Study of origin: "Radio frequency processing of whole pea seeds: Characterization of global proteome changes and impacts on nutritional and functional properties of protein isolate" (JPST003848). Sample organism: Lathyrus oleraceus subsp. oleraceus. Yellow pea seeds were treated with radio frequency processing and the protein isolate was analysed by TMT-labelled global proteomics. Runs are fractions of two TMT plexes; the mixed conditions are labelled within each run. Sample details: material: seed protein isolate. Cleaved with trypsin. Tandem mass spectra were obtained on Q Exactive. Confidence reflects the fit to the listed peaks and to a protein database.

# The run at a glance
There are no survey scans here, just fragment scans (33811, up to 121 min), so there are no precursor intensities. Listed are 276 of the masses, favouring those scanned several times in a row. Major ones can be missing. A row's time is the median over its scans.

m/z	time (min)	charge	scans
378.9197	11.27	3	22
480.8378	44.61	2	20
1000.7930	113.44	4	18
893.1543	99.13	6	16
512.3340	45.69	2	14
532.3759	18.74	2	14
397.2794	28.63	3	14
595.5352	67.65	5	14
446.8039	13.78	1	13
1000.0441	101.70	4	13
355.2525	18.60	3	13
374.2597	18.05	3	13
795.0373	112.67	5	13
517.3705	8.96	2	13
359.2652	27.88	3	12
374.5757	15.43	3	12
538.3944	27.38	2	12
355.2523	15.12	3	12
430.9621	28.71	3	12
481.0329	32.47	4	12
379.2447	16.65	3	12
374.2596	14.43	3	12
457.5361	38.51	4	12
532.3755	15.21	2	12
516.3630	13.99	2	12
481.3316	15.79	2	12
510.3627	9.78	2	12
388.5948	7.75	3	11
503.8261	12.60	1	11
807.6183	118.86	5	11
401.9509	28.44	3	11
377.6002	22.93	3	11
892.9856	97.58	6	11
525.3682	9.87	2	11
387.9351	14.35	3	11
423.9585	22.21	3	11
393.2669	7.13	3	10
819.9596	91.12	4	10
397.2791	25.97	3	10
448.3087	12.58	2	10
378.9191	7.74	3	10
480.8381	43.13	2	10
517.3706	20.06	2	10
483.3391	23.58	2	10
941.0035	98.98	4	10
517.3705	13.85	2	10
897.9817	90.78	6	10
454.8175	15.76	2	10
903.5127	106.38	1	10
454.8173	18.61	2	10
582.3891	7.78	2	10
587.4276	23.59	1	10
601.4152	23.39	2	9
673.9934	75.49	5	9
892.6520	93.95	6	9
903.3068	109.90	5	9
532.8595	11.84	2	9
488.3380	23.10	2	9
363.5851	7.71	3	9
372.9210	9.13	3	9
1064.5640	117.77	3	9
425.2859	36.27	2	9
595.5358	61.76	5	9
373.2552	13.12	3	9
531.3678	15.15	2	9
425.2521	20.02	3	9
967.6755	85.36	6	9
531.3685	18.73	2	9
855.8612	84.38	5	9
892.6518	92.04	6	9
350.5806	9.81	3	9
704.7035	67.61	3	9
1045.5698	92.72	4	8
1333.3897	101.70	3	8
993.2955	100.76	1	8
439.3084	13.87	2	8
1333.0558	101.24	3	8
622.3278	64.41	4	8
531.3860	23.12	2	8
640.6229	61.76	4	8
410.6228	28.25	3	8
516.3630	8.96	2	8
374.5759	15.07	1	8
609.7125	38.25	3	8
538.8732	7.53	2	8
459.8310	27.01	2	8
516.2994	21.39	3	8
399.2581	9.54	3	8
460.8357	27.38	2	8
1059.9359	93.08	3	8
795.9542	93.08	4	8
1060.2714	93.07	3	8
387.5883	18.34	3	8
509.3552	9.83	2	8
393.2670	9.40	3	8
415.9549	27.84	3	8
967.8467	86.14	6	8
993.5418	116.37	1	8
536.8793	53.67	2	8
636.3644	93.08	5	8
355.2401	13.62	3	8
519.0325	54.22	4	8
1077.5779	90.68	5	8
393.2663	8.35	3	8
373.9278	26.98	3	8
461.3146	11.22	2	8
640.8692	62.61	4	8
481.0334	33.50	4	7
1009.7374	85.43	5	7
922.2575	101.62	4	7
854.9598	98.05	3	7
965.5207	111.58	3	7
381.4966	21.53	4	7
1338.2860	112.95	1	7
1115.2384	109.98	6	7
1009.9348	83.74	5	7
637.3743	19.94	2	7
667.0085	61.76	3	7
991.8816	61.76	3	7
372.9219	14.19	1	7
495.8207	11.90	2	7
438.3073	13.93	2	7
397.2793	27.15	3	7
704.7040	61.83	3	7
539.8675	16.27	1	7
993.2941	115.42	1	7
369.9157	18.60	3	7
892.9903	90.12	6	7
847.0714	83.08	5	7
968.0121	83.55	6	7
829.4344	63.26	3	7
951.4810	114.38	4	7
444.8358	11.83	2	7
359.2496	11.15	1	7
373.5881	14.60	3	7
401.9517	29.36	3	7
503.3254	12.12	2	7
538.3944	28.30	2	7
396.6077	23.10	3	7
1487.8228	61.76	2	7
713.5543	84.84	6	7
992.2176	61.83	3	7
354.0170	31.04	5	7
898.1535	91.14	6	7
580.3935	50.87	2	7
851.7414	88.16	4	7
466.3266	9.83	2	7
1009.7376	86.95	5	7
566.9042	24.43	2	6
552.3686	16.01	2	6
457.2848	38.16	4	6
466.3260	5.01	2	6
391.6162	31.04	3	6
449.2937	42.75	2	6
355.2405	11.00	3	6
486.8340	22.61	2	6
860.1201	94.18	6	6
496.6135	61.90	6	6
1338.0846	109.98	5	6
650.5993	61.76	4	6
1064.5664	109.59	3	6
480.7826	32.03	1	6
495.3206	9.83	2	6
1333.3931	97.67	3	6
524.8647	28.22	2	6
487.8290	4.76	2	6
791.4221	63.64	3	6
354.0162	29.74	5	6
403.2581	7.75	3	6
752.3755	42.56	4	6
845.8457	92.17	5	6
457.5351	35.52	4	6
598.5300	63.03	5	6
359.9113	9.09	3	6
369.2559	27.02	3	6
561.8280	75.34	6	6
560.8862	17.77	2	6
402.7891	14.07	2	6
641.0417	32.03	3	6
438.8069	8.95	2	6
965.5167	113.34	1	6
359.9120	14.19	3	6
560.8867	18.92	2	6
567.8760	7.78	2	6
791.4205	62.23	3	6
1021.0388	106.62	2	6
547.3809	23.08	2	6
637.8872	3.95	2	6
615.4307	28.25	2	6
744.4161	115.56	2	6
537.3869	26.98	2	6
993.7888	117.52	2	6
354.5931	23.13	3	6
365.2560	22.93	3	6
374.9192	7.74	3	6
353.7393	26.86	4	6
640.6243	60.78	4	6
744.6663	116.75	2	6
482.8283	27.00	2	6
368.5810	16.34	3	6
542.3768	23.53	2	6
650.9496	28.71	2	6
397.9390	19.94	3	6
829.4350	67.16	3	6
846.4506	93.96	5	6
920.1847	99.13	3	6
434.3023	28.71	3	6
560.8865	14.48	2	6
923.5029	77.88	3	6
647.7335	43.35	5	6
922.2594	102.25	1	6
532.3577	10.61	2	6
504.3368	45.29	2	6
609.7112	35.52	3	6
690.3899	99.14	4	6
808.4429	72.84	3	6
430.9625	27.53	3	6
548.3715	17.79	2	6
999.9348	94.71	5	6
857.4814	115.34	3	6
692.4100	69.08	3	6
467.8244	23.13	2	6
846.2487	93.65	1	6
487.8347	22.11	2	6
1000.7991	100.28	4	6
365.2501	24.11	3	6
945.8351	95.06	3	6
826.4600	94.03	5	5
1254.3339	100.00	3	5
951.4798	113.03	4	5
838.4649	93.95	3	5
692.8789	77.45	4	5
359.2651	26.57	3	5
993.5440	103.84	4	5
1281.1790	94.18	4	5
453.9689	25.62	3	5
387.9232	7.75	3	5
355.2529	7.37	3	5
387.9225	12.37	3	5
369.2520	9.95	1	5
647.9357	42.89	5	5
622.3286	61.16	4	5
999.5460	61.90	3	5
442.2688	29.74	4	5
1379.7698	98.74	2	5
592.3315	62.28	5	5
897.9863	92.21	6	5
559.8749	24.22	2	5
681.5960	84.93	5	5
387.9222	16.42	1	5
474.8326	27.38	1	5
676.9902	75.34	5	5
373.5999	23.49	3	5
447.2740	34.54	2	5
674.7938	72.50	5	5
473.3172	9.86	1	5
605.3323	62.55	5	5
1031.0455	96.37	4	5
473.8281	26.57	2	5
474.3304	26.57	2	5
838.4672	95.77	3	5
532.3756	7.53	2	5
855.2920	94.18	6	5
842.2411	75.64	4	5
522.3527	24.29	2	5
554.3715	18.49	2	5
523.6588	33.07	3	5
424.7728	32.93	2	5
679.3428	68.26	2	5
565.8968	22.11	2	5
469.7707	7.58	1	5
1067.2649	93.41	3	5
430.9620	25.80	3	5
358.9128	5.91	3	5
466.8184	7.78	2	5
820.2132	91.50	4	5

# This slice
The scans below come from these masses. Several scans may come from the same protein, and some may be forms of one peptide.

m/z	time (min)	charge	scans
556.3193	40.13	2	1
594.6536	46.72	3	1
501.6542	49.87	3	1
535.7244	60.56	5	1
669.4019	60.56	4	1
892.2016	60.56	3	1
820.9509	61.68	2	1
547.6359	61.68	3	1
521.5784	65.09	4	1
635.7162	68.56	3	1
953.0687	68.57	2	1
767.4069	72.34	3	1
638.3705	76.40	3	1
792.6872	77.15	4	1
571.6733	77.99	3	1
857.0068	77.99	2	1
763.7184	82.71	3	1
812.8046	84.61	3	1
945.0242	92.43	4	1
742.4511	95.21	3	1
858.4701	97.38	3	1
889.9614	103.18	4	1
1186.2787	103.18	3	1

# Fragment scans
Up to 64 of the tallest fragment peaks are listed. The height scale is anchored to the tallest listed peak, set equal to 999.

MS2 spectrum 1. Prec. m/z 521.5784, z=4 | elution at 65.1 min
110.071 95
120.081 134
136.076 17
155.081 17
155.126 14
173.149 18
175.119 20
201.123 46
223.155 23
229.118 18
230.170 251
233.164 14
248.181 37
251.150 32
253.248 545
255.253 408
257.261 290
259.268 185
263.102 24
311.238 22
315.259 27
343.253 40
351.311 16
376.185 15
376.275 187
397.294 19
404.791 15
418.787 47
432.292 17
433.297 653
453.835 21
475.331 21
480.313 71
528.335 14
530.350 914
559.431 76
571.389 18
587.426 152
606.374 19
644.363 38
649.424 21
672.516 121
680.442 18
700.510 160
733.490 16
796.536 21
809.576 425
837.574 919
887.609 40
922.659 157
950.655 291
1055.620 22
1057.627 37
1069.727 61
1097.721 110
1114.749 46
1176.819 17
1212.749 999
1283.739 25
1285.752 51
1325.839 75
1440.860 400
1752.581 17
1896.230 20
Proposed sequence: [TMT6plex]-K[TMT6plex]IHLFDIDIPGK[TMT6plex] [firm]
Source protein: Omega-amidase (KIW84_051227, A0A9D5ADB7)
Peak assignments:
110.07 H immonium
120.08 F immonium
155.08 PG internal
201.12 DI-CO internal
223.16 IH-CO internal
229.12 DI internal
230.17 whole tag
251.15 IH internal
263.10 FD internal
376.19 LFD internal
376.28 y1
433.30 y2
530.35 y3
559.43 a1
587.43 b1
672.52 a2
700.51 b2
809.58 a3
837.57 b3
922.66 a4
950.66 b4
1069.73 a5
1097.72 b5
1212.75 b6
1325.84 b7
1440.86 b8

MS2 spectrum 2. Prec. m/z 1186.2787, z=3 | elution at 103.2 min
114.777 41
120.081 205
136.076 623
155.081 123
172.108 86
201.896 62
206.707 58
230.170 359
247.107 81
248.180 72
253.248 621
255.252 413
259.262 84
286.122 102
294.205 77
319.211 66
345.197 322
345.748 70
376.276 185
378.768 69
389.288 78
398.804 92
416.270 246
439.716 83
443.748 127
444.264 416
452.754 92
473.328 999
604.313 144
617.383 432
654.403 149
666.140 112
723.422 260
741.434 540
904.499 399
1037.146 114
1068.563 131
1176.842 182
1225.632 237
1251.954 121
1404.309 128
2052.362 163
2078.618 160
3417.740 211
Proposed sequence: [TMT6plex]-DVPLSYYTGILGMPGMTAYTGFFEVGSPK[TMT6plex] [good]
Source protein: Enoyl reductase (ER) domain-containing protein (KIW84_046204, A0A9D4XML2)
Peak assignments:
120.08 F immonium
136.08 Y immonium
155.08 PG internal
230.17 whole tag
286.12 GMP internal
345.20 b1
376.28 y1
416.27 a2
444.26 b2
473.33 y2
617.38 y4
654.40 b4
723.42 b5-H2O
741.43 b5
904.50 b6
1225.63 b9

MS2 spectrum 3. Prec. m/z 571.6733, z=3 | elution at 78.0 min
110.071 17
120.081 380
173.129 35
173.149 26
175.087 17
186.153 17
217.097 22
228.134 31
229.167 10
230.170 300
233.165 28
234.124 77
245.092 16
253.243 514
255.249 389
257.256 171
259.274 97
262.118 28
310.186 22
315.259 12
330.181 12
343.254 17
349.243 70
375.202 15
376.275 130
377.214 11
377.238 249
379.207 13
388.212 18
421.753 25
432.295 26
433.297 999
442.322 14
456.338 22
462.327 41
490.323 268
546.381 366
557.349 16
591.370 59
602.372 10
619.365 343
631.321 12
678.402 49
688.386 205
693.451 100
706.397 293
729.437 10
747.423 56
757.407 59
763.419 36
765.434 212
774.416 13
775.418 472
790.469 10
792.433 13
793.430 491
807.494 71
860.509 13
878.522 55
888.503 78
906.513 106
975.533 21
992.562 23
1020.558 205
Proposed sequence: [TMT6plex]-FLESSINFLGK[TMT6plex] [firm]
Source protein: Cytochrome P450 (KIW84_076391, A0A9D4VZN5)
Peak assignments:
120.08 F immonium
228.13 IN internal
230.17 whole tag
234.12 NF-CO internal
262.12 NF internal
349.24 a1
375.20 INF internal
376.28 y1
377.24 b1
433.30 y2
462.33 a2
490.32 b2
546.38 y3
591.37 a3
619.37 b3
678.40 a4
688.39 b4-H2O
693.45 y4
706.40 b4
765.43 a5
775.42 b5-H2O
790.47 y5-NH3
793.43 b5
807.49 y5
878.52 a6
888.50 b6-H2O
906.51 b6
992.56 a7
1020.56 b7

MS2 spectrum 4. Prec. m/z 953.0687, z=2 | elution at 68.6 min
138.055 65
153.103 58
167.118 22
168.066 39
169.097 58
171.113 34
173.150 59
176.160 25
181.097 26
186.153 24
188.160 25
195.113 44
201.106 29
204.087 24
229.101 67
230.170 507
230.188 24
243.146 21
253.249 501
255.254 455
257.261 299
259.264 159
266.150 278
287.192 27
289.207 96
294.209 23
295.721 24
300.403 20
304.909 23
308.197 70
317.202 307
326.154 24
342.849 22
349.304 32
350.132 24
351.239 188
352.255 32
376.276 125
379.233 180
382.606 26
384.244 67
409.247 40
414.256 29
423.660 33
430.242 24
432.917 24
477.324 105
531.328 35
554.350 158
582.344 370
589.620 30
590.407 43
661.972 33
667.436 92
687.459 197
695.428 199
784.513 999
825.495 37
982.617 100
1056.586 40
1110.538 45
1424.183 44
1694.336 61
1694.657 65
Proposed sequence: [TMT6plex]-SPPAIPMPTPPLTK[TMT6plex] [firm]
Source protein: Omega-amidase (KIW84_051227, A0A9D5ADB7)
Peak assignments:
230.17 whole tag
266.15 PPA internal
289.21 a1
308.20 PPL internal
317.20 b1
326.15 PMP internal
376.28 y1
379.23 PPAI internal
409.25 TPPL internal
414.26 b2
477.32 y2
554.35 a4
582.34 b4
590.41 y3
667.44 a5
687.46 y4
695.43 b5
784.51 y5
982.62 y7

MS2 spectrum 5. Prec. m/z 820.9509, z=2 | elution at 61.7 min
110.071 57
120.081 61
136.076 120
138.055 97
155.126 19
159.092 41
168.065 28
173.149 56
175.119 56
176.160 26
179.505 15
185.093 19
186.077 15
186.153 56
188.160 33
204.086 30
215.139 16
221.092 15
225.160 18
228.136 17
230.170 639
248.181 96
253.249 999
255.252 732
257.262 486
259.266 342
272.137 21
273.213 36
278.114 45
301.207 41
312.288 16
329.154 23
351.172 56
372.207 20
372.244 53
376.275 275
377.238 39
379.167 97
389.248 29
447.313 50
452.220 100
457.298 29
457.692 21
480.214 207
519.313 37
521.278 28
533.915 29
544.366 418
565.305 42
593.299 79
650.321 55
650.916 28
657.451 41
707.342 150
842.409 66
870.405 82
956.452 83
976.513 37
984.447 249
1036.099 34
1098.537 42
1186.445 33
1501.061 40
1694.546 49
Proposed sequence: [+229.1629]-C[+45.9877]TIGGYNIPAK[+229.1629] [good]
Source protein: Cytochrome P450 (KIW84_076391, A0A9D4VZN5)
Peak assignments:
136.08 Y immonium
228.14 IGG internal
230.17 whole tag
278.11 GGY internal
351.17 a1
376.28 y1
379.17 b1
447.31 y2
452.22 a2
480.21 b2
544.37 y3
565.31 a3
593.30 b3
650.32 b4
657.45 y4
707.34 b5
842.41 a6
870.41 b6
956.45 a7
984.45 b7

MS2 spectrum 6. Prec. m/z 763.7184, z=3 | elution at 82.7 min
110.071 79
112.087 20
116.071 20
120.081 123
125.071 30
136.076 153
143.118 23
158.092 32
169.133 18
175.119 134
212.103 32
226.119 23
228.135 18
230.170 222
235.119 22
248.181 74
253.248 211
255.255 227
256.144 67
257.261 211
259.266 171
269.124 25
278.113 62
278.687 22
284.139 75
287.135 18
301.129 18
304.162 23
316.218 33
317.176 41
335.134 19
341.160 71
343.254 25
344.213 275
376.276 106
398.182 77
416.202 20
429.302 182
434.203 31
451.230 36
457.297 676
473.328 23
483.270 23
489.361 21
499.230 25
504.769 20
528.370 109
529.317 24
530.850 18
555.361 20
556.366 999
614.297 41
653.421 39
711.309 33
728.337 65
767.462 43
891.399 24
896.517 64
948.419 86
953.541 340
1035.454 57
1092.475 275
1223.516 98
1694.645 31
Proposed sequence: [TMT6plex]-NLVPWGGLMGSGYNYFER [firm]
Source protein: PLAT domain-containing protein 1 (KIW84_071439, A0A9D4VK73)
Peak assignments:
112.09 R-NH3 immonium
120.08 F immonium
136.08 Y immonium
158.09 y1-NH3
175.12 y1
226.12 y3^2
228.14 GGL internal
230.17 whole tag
256.14 PW-CO internal
278.11 YN internal
284.14 PW internal
287.14 y2-NH3
301.13 WGG internal
304.16 y2
316.22 a1
335.13 GYN internal
341.16 PWG internal
344.21 b1
398.18 PWGG internal
429.30 a2
434.20 y3-NH3
451.23 y3
457.30 b2
528.37 a3
556.37 b3
614.30 y4
653.42 b4
711.31 y5-NH3
728.34 y5
891.40 y6
896.52 b6
948.42 y7
953.54 b7
1035.45 y8
1092.48 y9
1223.52 y10

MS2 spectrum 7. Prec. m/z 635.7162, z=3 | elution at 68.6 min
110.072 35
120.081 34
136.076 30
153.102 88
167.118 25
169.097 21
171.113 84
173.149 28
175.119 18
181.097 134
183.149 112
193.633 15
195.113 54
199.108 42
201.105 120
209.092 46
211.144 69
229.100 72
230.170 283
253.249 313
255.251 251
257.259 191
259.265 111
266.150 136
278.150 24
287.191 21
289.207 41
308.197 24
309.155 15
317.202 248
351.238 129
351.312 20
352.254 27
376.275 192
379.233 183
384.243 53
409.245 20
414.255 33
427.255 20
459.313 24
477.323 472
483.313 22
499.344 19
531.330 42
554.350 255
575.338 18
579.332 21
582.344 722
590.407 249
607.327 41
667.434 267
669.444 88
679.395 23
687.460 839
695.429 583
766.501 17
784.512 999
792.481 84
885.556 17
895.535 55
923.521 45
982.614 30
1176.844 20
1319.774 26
The same neutral mass as scan 4, at another charge and at about the same time. The peaks in common include that scan's b4, b5, y1, y2, y3, y4, y5 and y7.
Proposed sequence: [TMT6plex]-SPPAIPMPTPPLTK[TMT6plex] [firm]
Source protein: Omega-amidase (KIW84_051227, A0A9D5ADB7)
Peak assignments:
167.12 PP-CO internal
169.10 PA internal
171.11 PT-CO internal
181.10 PT-H2O internal
183.15 IP-CO internal
195.11 PP internal
199.11 PT internal
201.11 PM-CO internal
211.14 IP internal
229.10 PM internal
230.17 whole tag
266.15 PPA internal
287.19 y3-NH3^2
289.21 a1
308.20 PPL internal
317.20 b1
376.28 y1
379.23 PPAI internal
384.24 y5-NH3^2
409.25 TPPL internal
414.26 b2
459.31 y2-H2O
477.32 y2
483.31 a3
554.35 a4
582.34 b4
590.41 y3
607.33 PPAIPM internal
667.43 a5
669.44 y4-H2O
687.46 y4
695.43 b5
766.50 y5-H2O
784.51 y5
792.48 b6
885.56 y6
923.52 b7
982.61 y7

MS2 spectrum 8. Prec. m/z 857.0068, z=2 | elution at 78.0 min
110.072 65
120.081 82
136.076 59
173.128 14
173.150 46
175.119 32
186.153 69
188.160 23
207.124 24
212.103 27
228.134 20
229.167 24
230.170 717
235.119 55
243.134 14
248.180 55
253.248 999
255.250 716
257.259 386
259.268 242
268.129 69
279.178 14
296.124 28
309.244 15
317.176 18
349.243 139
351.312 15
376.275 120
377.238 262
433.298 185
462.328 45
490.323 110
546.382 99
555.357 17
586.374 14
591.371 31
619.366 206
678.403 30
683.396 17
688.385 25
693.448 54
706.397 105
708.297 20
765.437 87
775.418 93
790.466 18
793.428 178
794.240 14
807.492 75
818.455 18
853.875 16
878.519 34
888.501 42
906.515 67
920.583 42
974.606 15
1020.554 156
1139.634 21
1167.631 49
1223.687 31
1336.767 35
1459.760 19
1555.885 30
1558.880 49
Same neutral mass as scan 3, at another charge and at about the same time. The peaks in common include scan 3's b5, b6, b7, y1, y2, y3, y4 and y5.
Proposed sequence: [TMT6plex]-FLESSINFLGK[TMT6plex] [firm]
Source protein: Cytochrome P450 (KIW84_076391, A0A9D4VZN5)
Peak assignments:
120.08 F immonium
230.17 whole tag
349.24 a1
376.28 y1
377.24 b1
433.30 y2
462.33 a2
490.32 b2
546.38 y3
591.37 a3
619.37 b3
678.40 a4
688.39 b4-H2O
693.45 y4
706.40 b4
765.44 a5
775.42 b5-H2O
790.47 y5-NH3
793.43 b5
807.49 y5
878.52 a6
888.50 b6-H2O
906.52 b6
920.58 y6
1020.55 b7
1139.63 a8
1167.63 b8
1223.69 y9
1336.77 y10

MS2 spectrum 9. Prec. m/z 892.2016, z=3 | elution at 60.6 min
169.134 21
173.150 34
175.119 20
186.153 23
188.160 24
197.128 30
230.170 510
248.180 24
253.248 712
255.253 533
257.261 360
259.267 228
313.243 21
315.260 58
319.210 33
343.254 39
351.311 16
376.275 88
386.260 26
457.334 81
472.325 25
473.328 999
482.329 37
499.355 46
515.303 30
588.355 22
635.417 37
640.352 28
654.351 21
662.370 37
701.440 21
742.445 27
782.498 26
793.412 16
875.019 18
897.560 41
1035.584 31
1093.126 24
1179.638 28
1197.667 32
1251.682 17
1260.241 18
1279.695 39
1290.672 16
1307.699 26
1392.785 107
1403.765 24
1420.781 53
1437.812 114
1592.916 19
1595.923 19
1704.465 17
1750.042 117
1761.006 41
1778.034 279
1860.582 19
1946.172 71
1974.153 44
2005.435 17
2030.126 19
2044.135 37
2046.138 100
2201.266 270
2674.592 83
Proposed sequence: [TMT6plex]-LRPYFESGQLK[TMT6plex]PVLDPK[TMT6plex] [firm]
Source protein: Enoyl reductase (ER) domain-containing protein (KIW84_012628, A0A9D5BI80)
Peak assignments:
230.17 whole tag
315.26 a1
343.25 b1
376.28 y1
473.33 y2
482.33 b2-NH3
499.36 b2
588.36 y3
654.35 b9^2
701.44 y4
742.45 b4-NH3
782.50 y5-H2O
897.56 y6
1035.58 b6
1093.13 b15-NH3^2
1179.64 b8
1279.70 a9
1290.67 b9-NH3
1307.70 b9
1392.79 a10
1420.78 b10
1750.04 a11
1761.01 b11-NH3
1778.03 b11
1946.17 a13
1974.15 b13
2674.59 p

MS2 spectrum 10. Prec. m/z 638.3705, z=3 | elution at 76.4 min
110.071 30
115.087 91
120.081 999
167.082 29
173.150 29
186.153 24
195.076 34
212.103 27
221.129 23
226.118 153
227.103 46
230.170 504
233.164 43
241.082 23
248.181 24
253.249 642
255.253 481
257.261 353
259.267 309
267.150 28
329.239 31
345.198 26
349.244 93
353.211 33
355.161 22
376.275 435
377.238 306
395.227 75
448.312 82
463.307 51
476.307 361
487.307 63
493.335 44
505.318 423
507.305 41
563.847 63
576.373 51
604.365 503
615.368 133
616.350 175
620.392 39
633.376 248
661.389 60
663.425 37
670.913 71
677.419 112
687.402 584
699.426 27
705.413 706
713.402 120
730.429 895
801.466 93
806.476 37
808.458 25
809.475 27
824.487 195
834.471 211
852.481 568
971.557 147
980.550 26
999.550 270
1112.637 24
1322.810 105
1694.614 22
Proposed sequence: [TMT6plex]-FVQTFFLAPQEK[TMT6plex] [firm]
Source protein: G3BP-like protein (KIW84_031958, A0A9D5AY48)
Peak assignments:
120.08 F immonium
226.12 PQ internal
230.17 whole tag
349.24 a1
355.16 PQE internal
376.28 y1
377.24 b1
448.31 a2
476.31 b2
487.31 y2-H2O
505.32 y2
576.37 a3
604.37 b3
615.37 y3-H2O
616.35 y3-NH3
633.38 y3
677.42 a4
687.40 b4-H2O
705.41 b4
713.40 y4-NH3
730.43 y4
801.47 y5
824.49 a5
834.47 b5-H2O
852.48 b5
971.56 a6
999.55 b6
1112.64 b7

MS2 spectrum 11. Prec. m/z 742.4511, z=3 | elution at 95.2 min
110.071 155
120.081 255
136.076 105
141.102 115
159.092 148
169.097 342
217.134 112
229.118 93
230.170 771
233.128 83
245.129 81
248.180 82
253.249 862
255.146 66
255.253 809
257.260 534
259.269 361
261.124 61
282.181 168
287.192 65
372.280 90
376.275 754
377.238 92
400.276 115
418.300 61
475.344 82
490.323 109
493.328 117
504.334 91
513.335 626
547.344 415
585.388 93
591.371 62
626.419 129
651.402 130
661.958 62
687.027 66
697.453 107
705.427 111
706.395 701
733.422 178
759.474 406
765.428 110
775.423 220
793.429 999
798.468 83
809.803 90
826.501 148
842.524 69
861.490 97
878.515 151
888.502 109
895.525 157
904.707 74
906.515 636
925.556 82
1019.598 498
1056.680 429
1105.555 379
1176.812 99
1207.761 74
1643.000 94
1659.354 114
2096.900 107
Proposed sequence: [TMT6plex]-FLTDSIIPALVEALHK[TMT6plex] [firm]
Source protein: Uncharacterized protein (KIW84_071839, A0A9D4VKG7)
Peak assignments:
110.07 H immonium
120.08 F immonium
230.17 whole tag
282.18 IPA internal
376.28 y1
377.24 b1
490.32 b2
513.34 y2
591.37 b3
626.42 y3
697.45 y4
706.40 b4
775.42 b5-H2O
793.43 b5
826.50 y5
878.52 a6
888.50 b6-H2O
906.52 b6
1019.60 b7
Likely interfering peptide: [TMT6plex]-GIFWQEDIIPFFQK[TMT6plex]/3 at m/z 742.75, with b2 400.28, y2 504.33, b3 547.34, y3 651.40, b4 733.42, y4 798.47, y5 895.53, b7 1105.56

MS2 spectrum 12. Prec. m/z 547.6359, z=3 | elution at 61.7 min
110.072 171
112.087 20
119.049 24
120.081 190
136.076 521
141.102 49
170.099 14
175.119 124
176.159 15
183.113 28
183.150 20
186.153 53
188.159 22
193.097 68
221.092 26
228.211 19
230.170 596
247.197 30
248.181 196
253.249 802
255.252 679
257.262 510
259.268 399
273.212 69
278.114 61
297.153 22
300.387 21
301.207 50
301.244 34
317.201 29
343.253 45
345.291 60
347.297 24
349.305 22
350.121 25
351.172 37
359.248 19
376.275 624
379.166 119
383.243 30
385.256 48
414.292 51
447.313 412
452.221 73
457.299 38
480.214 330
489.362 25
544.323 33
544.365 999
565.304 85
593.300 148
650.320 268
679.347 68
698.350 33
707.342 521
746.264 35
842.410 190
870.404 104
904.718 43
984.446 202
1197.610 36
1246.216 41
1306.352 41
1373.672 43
The same neutral mass as scan 5, in a different charge state and at about the same time. Shared peaks include that scan's b3, b4, b5, b6, b7, y1, y2 and y3.
Proposed sequence: [+229.1629]-C[+45.9877]TIGGYNIPAK[+229.1629] [good]
Source protein: Cytochrome P450 (KIW84_076391, A0A9D4VZN5)
Peak assignments:
136.08 Y immonium
193.10 GY-CO internal
221.09 GY internal
230.17 whole tag
278.11 YN internal
351.17 a1
359.25 y1-NH3
376.28 y1
379.17 b1
447.31 y2
452.22 a2
480.21 b2
544.37 y3
565.30 a3
593.30 b3
650.32 b4
679.35 a5
707.34 b5
842.41 a6
870.40 b6
984.45 b7

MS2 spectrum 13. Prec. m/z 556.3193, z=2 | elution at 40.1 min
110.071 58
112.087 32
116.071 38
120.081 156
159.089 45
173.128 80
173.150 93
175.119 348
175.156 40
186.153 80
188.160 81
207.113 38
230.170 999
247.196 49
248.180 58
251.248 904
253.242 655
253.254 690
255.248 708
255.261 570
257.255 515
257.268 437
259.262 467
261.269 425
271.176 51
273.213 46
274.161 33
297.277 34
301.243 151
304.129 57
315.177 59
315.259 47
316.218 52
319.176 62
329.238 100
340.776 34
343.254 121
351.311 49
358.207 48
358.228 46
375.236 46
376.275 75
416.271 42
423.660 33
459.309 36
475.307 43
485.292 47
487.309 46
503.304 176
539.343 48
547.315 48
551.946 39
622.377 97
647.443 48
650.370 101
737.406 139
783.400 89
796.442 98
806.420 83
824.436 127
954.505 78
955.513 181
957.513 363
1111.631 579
Proposed sequence: [TMT6plex]-VSSFSSIR [good]
Source protein: Cytochrome P450 (KIW84_076391, A0A9D4VZN5)
Peak assignments:
112.09 R-NH3 immonium
120.08 F immonium
175.12 y1
230.17 whole tag
271.18 y2-NH3
301.24 a1
329.24 b1
358.21 y3-NH3
375.24 y3
416.27 b2
475.31 a3
485.29 b3-H2O
503.30 b3
547.32 p-H2O^2
622.38 a4
650.37 b4
737.41 b5
783.40 y7
796.44 a6
806.42 b6-H2O
824.44 b6
1111.63 p

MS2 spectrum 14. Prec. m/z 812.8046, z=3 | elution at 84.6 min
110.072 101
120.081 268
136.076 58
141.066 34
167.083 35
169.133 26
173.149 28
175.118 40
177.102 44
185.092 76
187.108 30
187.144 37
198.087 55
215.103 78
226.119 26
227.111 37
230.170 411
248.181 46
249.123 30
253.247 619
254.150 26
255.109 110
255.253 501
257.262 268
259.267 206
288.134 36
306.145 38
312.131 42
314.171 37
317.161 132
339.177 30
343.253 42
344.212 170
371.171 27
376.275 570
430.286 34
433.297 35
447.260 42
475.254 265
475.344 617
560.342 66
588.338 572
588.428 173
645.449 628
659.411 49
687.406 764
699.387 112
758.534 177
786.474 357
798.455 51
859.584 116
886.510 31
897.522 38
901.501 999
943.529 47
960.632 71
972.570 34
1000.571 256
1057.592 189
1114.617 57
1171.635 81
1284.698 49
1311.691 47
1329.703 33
Proposed sequence: [TMT6plex]-NMLVVDVGGGTGFTTLGIVK[TMT6plex] [firm]
Source protein: MPBQ/MBSQ family SAM-binding methyltransferase profile domain-containing protein (KIW84_061622, A0A9D4W4Q2)
Peak assignments:
120.08 F immonium
187.11 VD-CO internal
215.10 VD internal
230.17 whole tag
249.12 FT internal
288.13 TGF-H2O internal
306.15 TGF internal
314.17 VVD internal
344.21 b1
376.28 y1
447.26 a2
475.25 b2
475.34 y2
560.34 a3
588.34 b3
588.43 y3
645.45 y4
659.41 a4
687.41 b4
758.53 y5
786.47 b5
859.58 y6
901.50 b6
960.63 y7
972.57 y18-H2O^2
1000.57 b7
1057.59 b8
1114.62 b9
1171.64 b10
1311.69 b12-H2O
1329.70 b12

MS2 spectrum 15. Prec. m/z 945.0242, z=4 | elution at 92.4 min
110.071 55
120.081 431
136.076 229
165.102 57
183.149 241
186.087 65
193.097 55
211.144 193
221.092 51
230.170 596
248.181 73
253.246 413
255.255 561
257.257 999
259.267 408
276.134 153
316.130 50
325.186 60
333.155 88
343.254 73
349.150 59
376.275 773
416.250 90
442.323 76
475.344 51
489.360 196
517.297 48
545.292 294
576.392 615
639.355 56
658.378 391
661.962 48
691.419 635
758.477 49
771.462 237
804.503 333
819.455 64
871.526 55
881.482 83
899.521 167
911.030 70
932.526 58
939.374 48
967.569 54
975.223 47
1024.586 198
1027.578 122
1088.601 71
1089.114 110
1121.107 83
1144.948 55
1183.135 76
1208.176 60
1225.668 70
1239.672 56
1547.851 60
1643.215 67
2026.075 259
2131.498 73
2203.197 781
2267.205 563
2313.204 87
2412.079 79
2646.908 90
Proposed sequence: [TMT6plex]-WELLQQM[Oxidation]NVGTRPINLEPIFQGYIDSLK[TMT6plex] [good]
Source protein: Keratin, type II cytoskeletal 2 epidermal (KRT2, P35908, Homo sapiens) (or a close relative), a common contaminant
Peak assignments:
120.08 F immonium
136.08 Y immonium
183.15 PI-CO internal
186.09 QG internal
193.10 GY-CO internal
211.14 PI internal
221.09 GY internal
230.17 whole tag
276.13 FQ internal
325.19 PIN internal
333.16 FQG internal
349.15 QGY internal
376.28 y1
416.25 b1
489.36 y2
517.30 a2
545.29 b2
576.39 y3
658.38 b3
691.42 y4
771.46 b4
804.50 y5
871.53 a5
899.52 b5
967.57 y6
1024.59 y7
1027.58 b6
1183.14 b18^2
1239.67 b19^2
2026.08 b15

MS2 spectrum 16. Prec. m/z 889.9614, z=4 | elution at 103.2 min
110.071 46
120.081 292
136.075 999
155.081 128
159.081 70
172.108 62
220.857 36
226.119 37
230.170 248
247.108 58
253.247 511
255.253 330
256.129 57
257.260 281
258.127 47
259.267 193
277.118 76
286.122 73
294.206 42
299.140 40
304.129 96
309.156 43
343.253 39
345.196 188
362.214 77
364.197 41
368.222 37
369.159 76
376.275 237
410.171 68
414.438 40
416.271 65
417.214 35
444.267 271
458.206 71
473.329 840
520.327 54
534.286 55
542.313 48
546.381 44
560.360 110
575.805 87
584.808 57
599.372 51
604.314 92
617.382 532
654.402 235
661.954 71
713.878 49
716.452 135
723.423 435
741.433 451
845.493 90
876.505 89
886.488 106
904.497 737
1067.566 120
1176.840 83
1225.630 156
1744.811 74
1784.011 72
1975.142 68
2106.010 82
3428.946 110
The same neutral mass as scan 2, in a different charge state and at about the same time. Shared peaks include scan 2's b2, b4, b5, b6, b9, y1, y2 and y4.
Proposed sequence: [TMT6plex]-DVPLSYYTGILGMPGMTAYTGFFEVGSPK[TMT6plex] [firm]
Source protein: Enoyl reductase (ER) domain-containing protein (KIW84_046204, A0A9D4XML2)
Peak assignments:
120.08 F immonium
136.08 Y immonium
155.08 PG internal
230.17 whole tag
277.12 FE internal
286.12 GMP internal
345.20 b1
376.28 y1
416.27 a2
444.27 b2
458.21 PGMTA internal
473.33 y2
560.36 y3
599.37 y4-H2O
617.38 y4
654.40 b4
716.45 y5
723.42 b5-H2O
741.43 b5
845.49 y6
876.51 a6
886.49 b6-H2O
904.50 b6
1067.57 b7
1225.63 b9
2106.01 y18

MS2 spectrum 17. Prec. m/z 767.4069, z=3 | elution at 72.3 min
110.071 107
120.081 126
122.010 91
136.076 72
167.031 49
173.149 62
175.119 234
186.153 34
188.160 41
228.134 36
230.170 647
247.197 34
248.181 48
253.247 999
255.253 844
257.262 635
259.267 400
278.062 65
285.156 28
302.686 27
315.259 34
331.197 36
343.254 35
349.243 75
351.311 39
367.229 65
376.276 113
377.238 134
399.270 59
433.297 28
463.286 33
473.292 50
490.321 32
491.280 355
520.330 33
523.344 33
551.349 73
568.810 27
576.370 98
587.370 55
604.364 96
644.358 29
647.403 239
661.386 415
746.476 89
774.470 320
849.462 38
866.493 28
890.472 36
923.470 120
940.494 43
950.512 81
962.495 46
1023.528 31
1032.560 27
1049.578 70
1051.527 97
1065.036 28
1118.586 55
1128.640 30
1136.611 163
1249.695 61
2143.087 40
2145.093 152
Proposed sequence: [+229.1629]-FNIGLC[+45.9877]QLSVTSDK[+229.1629]DR [good]
Source protein: Omega-amidase (KIW84_051227, A0A9D5ADB7)
Peak assignments:
120.08 F immonium
175.12 y1
230.17 whole tag
285.16 NIG internal
349.24 a1
377.24 b1
463.29 a2
491.28 b2
568.81 y8^2
576.37 a3
604.36 b3
644.36 b4-NH3
647.40 y3
661.39 b4
746.48 a5
774.47 b5
849.46 y5
923.47 b6
950.51 y6
962.50 y15^2
1023.53 a7
1032.56 y7-NH3
1049.58 y7
1051.53 b7
1136.61 y8
1249.70 y9

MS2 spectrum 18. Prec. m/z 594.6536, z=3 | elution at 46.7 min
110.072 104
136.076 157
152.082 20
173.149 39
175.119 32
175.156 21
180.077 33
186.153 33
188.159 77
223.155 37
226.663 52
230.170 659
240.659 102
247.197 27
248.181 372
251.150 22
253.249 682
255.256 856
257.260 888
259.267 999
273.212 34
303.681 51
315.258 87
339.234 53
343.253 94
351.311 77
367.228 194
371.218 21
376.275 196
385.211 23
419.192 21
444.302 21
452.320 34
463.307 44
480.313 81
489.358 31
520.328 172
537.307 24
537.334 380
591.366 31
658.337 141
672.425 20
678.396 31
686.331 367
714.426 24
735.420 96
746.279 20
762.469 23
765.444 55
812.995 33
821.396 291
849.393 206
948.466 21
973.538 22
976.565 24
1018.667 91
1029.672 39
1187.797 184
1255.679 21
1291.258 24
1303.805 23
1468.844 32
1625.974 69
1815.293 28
Proposed sequence: [+229.1629]-LHGC[+45.9877]YVVGSAGSK[+229.1629] [good]
Source protein: a variant or close relative of Enoyl reductase (ER) domain-containing protein (KIW84_046204, A0A9D4XML2)
Peak assignments:
110.07 H immonium
136.08 Y immonium
223.16 y2-H2O^2
230.17 whole tag
240.66 b2^2
315.26 a1
343.25 b1
376.28 y1
452.32 a2
463.31 y2
480.31 b2
520.33 y3
537.33 b3
591.37 y4
658.34 a4
678.40 y5
686.33 b4
735.42 y6
821.40 a5
849.39 b5
948.47 b6

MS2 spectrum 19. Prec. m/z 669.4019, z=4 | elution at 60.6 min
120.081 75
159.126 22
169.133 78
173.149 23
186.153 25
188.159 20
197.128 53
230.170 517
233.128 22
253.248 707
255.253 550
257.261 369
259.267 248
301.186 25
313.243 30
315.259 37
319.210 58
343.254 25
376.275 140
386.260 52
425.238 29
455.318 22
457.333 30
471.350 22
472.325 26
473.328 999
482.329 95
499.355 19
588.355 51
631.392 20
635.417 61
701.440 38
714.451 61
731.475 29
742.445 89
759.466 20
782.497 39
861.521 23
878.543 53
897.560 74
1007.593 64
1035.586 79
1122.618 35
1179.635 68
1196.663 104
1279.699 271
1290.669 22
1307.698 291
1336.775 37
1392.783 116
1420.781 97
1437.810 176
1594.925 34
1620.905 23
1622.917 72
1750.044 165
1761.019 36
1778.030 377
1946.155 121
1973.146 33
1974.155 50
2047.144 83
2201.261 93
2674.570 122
The same neutral mass as scan 9, at another charge and at about the same time. Recurring here: scan 9's b10, b11, b13, y1, y2, y3, y4 and y6.
Proposed sequence: [TMT6plex]-LRPYFESGQLK[TMT6plex]PVLDPK[TMT6plex] [firm]
Source protein: Enoyl reductase (ER) domain-containing protein (KIW84_012628, A0A9D5BI80)
Peak assignments:
120.08 F immonium
230.17 whole tag
315.26 a1
343.25 b1
376.28 y1
425.24 PVLD internal
455.32 y2-H2O
473.33 y2
482.33 b2-NH3
499.36 b2
588.36 y3
701.44 y4
731.48 a4
742.45 b4-NH3
759.47 b4
782.50 y5-H2O
897.56 y6
1007.59 a6
1035.59 b6
1122.62 b7
1179.64 b8
1279.70 a9
1290.67 b9-NH3
1307.70 b9
1392.78 a10
1420.78 b10
1750.04 a11
1761.02 b11-NH3
1778.03 b11
1946.16 a13
1974.16 b13

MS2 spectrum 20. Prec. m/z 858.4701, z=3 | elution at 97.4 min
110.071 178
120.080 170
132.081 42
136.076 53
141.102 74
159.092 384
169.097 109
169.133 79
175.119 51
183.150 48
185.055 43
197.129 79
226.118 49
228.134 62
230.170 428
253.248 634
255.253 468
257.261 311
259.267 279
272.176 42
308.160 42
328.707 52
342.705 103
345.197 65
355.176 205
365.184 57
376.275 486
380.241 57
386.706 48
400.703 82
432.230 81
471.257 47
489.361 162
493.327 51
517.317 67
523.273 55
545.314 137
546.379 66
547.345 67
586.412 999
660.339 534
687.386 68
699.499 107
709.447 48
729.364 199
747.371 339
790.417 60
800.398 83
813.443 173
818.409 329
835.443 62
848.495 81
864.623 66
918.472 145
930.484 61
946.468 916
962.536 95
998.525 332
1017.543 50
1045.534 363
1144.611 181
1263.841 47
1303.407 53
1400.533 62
Proposed sequence: [+229.1629]-DSIDSAQVVPAWLNC[+45.9877]LPIK[+229.1629] [good]
Source protein: Uncharacterized protein (KIW84_071839, A0A9D4VKG7)
Peak assignments:
141.10 PA-CO internal
159.09 W immonium
169.10 PA internal
169.13 VP-CO internal
197.13 VP internal
228.13 QV internal
230.17 whole tag
345.20 b1
355.18 PAW internal
376.28 y1
432.23 b2
489.36 y2
517.32 a3
545.31 b3
586.41 y3
660.34 b4
699.50 y4
729.36 b5-H2O
747.37 b5
790.42 a6
800.40 b6-H2O
818.41 b6
848.50 y5
918.47 a7
946.47 b7
962.54 y6
1017.54 a8
1045.53 b8
1144.61 b9

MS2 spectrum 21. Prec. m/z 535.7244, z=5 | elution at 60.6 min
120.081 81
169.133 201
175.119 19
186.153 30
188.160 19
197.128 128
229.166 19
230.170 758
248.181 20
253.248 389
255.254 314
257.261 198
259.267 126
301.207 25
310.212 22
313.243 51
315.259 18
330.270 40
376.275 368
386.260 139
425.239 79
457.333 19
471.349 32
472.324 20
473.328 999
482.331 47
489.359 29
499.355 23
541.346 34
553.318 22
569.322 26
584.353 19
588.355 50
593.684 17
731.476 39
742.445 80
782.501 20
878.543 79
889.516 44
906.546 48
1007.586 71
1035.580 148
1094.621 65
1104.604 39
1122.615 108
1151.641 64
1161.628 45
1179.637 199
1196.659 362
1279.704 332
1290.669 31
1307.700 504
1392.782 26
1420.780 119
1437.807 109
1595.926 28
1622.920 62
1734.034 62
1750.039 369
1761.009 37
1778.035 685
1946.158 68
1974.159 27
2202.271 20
Same neutral mass as scan 9, in a different charge state and at about the same time. Shared peaks include that scan's b8, b9, b10, b11, b13, y1, y2 and y3.
Proposed sequence: [TMT6plex]-LRPYFESGQLK[TMT6plex]PVLDPK[TMT6plex] [firm]
Source protein: Enoyl reductase (ER) domain-containing protein (KIW84_012628, A0A9D5BI80)
Peak assignments:
120.08 F immonium
169.13 PV-CO internal
197.13 PV internal
230.17 whole tag
310.21 PVL internal
315.26 a1
376.28 y1
425.24 PVLD internal
471.35 LK[TMT6plex] internal
473.33 y2
482.33 b2-NH3
499.36 b2
588.36 y3
742.45 b4-NH3
782.50 y5-H2O
878.54 a5
889.52 b11^2
906.55 b5
1007.59 a6
1035.58 b6
1094.62 a7
1104.60 b7-H2O
1122.62 b7
1151.64 a8
1161.63 b8-H2O
1179.64 b8
1279.70 a9
1290.67 b9-NH3
1307.70 b9
1392.78 a10
1420.78 b10
1750.04 a11
1761.01 b11-NH3
1778.04 b11
1946.16 a13
1974.16 b13
2202.27 b15

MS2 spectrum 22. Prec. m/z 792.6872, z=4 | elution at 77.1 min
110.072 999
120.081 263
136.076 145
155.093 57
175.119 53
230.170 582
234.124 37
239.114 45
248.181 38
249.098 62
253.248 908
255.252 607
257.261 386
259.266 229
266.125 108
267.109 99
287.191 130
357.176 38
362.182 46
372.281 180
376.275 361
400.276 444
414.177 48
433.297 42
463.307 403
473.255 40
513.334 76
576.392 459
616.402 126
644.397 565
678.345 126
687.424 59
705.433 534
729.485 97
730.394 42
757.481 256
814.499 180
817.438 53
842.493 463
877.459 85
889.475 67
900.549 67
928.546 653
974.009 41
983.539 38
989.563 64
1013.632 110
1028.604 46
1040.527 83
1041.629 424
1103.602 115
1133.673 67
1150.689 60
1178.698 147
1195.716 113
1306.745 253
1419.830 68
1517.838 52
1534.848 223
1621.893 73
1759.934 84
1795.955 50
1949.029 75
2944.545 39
Proposed sequence: [TMT6plex]-GLPFIGNLHQLDSSSLGVNFHELSK[TMT6plex] [firm]
Source protein: a variant or close relative of Cytochrome P450 (KIW84_076391, A0A9D4VZN5)
Peak assignments:
110.07 H immonium
120.08 F immonium
230.17 whole tag
239.11 HE-CO internal
249.10 HE-H2O internal
266.13 HQ internal
267.11 HE internal
287.19 b1
357.18 QLD internal
372.28 a2
376.28 y1
400.28 b2
414.18 FHE internal
463.31 y2
576.39 y3
616.40 a4
644.40 b4
687.42 y4-H2O
705.43 y4
729.49 a5
757.48 b5
814.50 b6
817.44 y13^2
842.49 y5
889.48 b15-H2O^2
900.55 a7
928.55 b7
983.54 b17^2
989.56 y6
1013.63 a8
1041.63 b8
1103.60 y7
1150.69 a9
1178.70 b9
1306.75 b10
1419.83 b11
1517.84 b12-NH3
1534.85 b12
1621.89 b13
1795.96 b15
1949.03 b17-NH3

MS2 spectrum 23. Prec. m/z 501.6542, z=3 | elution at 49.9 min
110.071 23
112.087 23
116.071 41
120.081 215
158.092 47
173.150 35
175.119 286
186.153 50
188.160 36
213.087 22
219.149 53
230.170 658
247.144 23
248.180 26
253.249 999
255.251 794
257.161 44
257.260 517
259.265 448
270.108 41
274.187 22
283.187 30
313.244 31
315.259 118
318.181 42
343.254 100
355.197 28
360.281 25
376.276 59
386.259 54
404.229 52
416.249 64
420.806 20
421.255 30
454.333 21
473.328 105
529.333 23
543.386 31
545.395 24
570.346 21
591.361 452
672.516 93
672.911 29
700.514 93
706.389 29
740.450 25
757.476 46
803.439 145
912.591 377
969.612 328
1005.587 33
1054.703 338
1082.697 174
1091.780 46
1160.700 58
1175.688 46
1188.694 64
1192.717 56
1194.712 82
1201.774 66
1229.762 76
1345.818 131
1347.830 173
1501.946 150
Proposed sequence: [TMT6plex]-IK[TMT6plex]PDGIFVR [firm]
Source protein: G3BP-like protein (KIW84_031958, A0A9D5AY48)
Peak assignments:
112.09 R-NH3 immonium
120.08 F immonium
158.09 y1-NH3
175.12 y1
230.17 whole tag
257.16 y2-NH3
270.11 PDG internal
274.19 y2
315.26 a1
318.18 GIF internal
343.25 b1
404.23 y3-NH3
421.26 y3
570.35 K[TMT6plex]PD internal
591.36 y5
672.52 a2
700.51 b2
706.39 y6
803.44 y7
912.59 b4
969.61 b5
1054.70 a6
1082.70 b6
1160.70 y8
1201.77 a7
1229.76 b7

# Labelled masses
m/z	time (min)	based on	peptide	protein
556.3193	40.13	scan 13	[TMT6plex]-VSSFSSIR	Cytochrome P450 (A0A9D4VZN5)
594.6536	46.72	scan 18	[+229.1629]-LHGC[+45.9877]YVVGSAGSK[+229.1629]	a variant or close relative of Enoyl reductase (ER) domain-containing protein (A0A9D4XML2)
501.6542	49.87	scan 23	[TMT6plex]-IK[TMT6plex]PDGIFVR	G3BP-like protein (A0A9D5AY48)
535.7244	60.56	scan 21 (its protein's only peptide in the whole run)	[TMT6plex]-LRPYFESGQLK[TMT6plex]PVLDPK[TMT6plex]	Enoyl reductase (ER) domain-containing protein (A0A9D5BI80) (rests on one peptide)
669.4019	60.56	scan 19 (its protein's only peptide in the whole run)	[TMT6plex]-LRPYFESGQLK[TMT6plex]PVLDPK[TMT6plex]	Enoyl reductase (ER) domain-containing protein (A0A9D5BI80) (rests on one peptide)
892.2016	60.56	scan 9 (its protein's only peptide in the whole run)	[TMT6plex]-LRPYFESGQLK[TMT6plex]PVLDPK[TMT6plex]	Enoyl reductase (ER) domain-containing protein (A0A9D5BI80) (rests on one peptide)
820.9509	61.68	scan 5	[+229.1629]-C[+45.9877]TIGGYNIPAK[+229.1629]	Cytochrome P450 (A0A9D4VZN5)
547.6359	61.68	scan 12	[+229.1629]-C[+45.9877]TIGGYNIPAK[+229.1629]	Cytochrome P450 (A0A9D4VZN5)
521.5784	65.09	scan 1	[TMT6plex]-K[TMT6plex]IHLFDIDIPGK[TMT6plex]	Omega-amidase (A0A9D5ADB7)
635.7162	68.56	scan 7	[TMT6plex]-SPPAIPMPTPPLTK[TMT6plex]	Omega-amidase (A0A9D5ADB7)
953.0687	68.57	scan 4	[TMT6plex]-SPPAIPMPTPPLTK[TMT6plex]	Omega-amidase (A0A9D5ADB7)
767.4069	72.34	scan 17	[+229.1629]-FNIGLC[+45.9877]QLSVTSDK[+229.1629]DR	Omega-amidase (A0A9D5ADB7)
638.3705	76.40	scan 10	[TMT6plex]-FVQTFFLAPQEK[TMT6plex]	G3BP-like protein (A0A9D5AY48)
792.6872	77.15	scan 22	[TMT6plex]-GLPFIGNLHQLDSSSLGVNFHELSK[TMT6plex]	a variant or close relative of Cytochrome P450 (A0A9D4VZN5)
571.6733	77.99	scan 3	[TMT6plex]-FLESSINFLGK[TMT6plex]	Cytochrome P450 (A0A9D4VZN5)
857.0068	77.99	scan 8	[TMT6plex]-FLESSINFLGK[TMT6plex]	Cytochrome P450 (A0A9D4VZN5)
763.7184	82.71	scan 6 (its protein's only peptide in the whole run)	[TMT6plex]-NLVPWGGLMGSGYNYFER	PLAT domain-containing protein 1 (A0A9D4VK73) (rests on one peptide)
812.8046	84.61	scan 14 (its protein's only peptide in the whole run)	[TMT6plex]-NMLVVDVGGGTGFTTLGIVK[TMT6plex]	MPBQ/MBSQ family SAM-binding methyltransferase profile domain-containing protein (A0A9D4W4Q2) (rests on one peptide)
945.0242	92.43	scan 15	[TMT6plex]-WELLQQM[Oxidation]NVGTRPINLEPIFQGYIDSLK[TMT6plex]	KRT2 of Homo sapiens (or a close relative), a contaminant
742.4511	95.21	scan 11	[TMT6plex]-FLTDSIIPALVEALHK[TMT6plex]	Uncharacterized protein (A0A9D4VKG7)
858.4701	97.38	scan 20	[+229.1629]-DSIDSAQVVPAWLNC[+45.9877]LPIK[+229.1629]	Uncharacterized protein (A0A9D4VKG7)
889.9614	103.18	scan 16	[TMT6plex]-DVPLSYYTGILGMPGMTAYTGFFEVGSPK[TMT6plex]	Enoyl reductase (ER) domain-containing protein (A0A9D4XML2)
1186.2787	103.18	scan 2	[TMT6plex]-DVPLSYYTGILGMPGMTAYTGFFEVGSPK[TMT6plex]	Enoyl reductase (ER) domain-containing protein (A0A9D4XML2)

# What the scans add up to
- Scans 1, 4, 7 and 17: 3 peptides of Omega-amidase (KIW84_051227, A0A9D5ADB7). These scans cover residues 63-92 and 190-201 of its 358 residues.
- Scans 2, 16 and 18: 2 peptides of Enoyl reductase (ER) domain-containing protein (KIW84_046204, A0A9D4XML2) or of its close relatives.
- Scans 3, 5, 8, 12, 13 and 22: 4 peptides of Cytochrome P450 (KIW84_076391, A0A9D4VZN5) or of its close relatives.
- Scans 10 and 23: 2 peptides of G3BP-like protein (KIW84_031958, A0A9D5AY48). These scans cover residues 106-117 and 353-361 of its 462 residues.
- Scans 11 and 20: 2 peptides of Uncharacterized protein (KIW84_071839, A0A9D4VKG7). These scans cover residues 764-779 and 1004-1022 of its 1117 residues.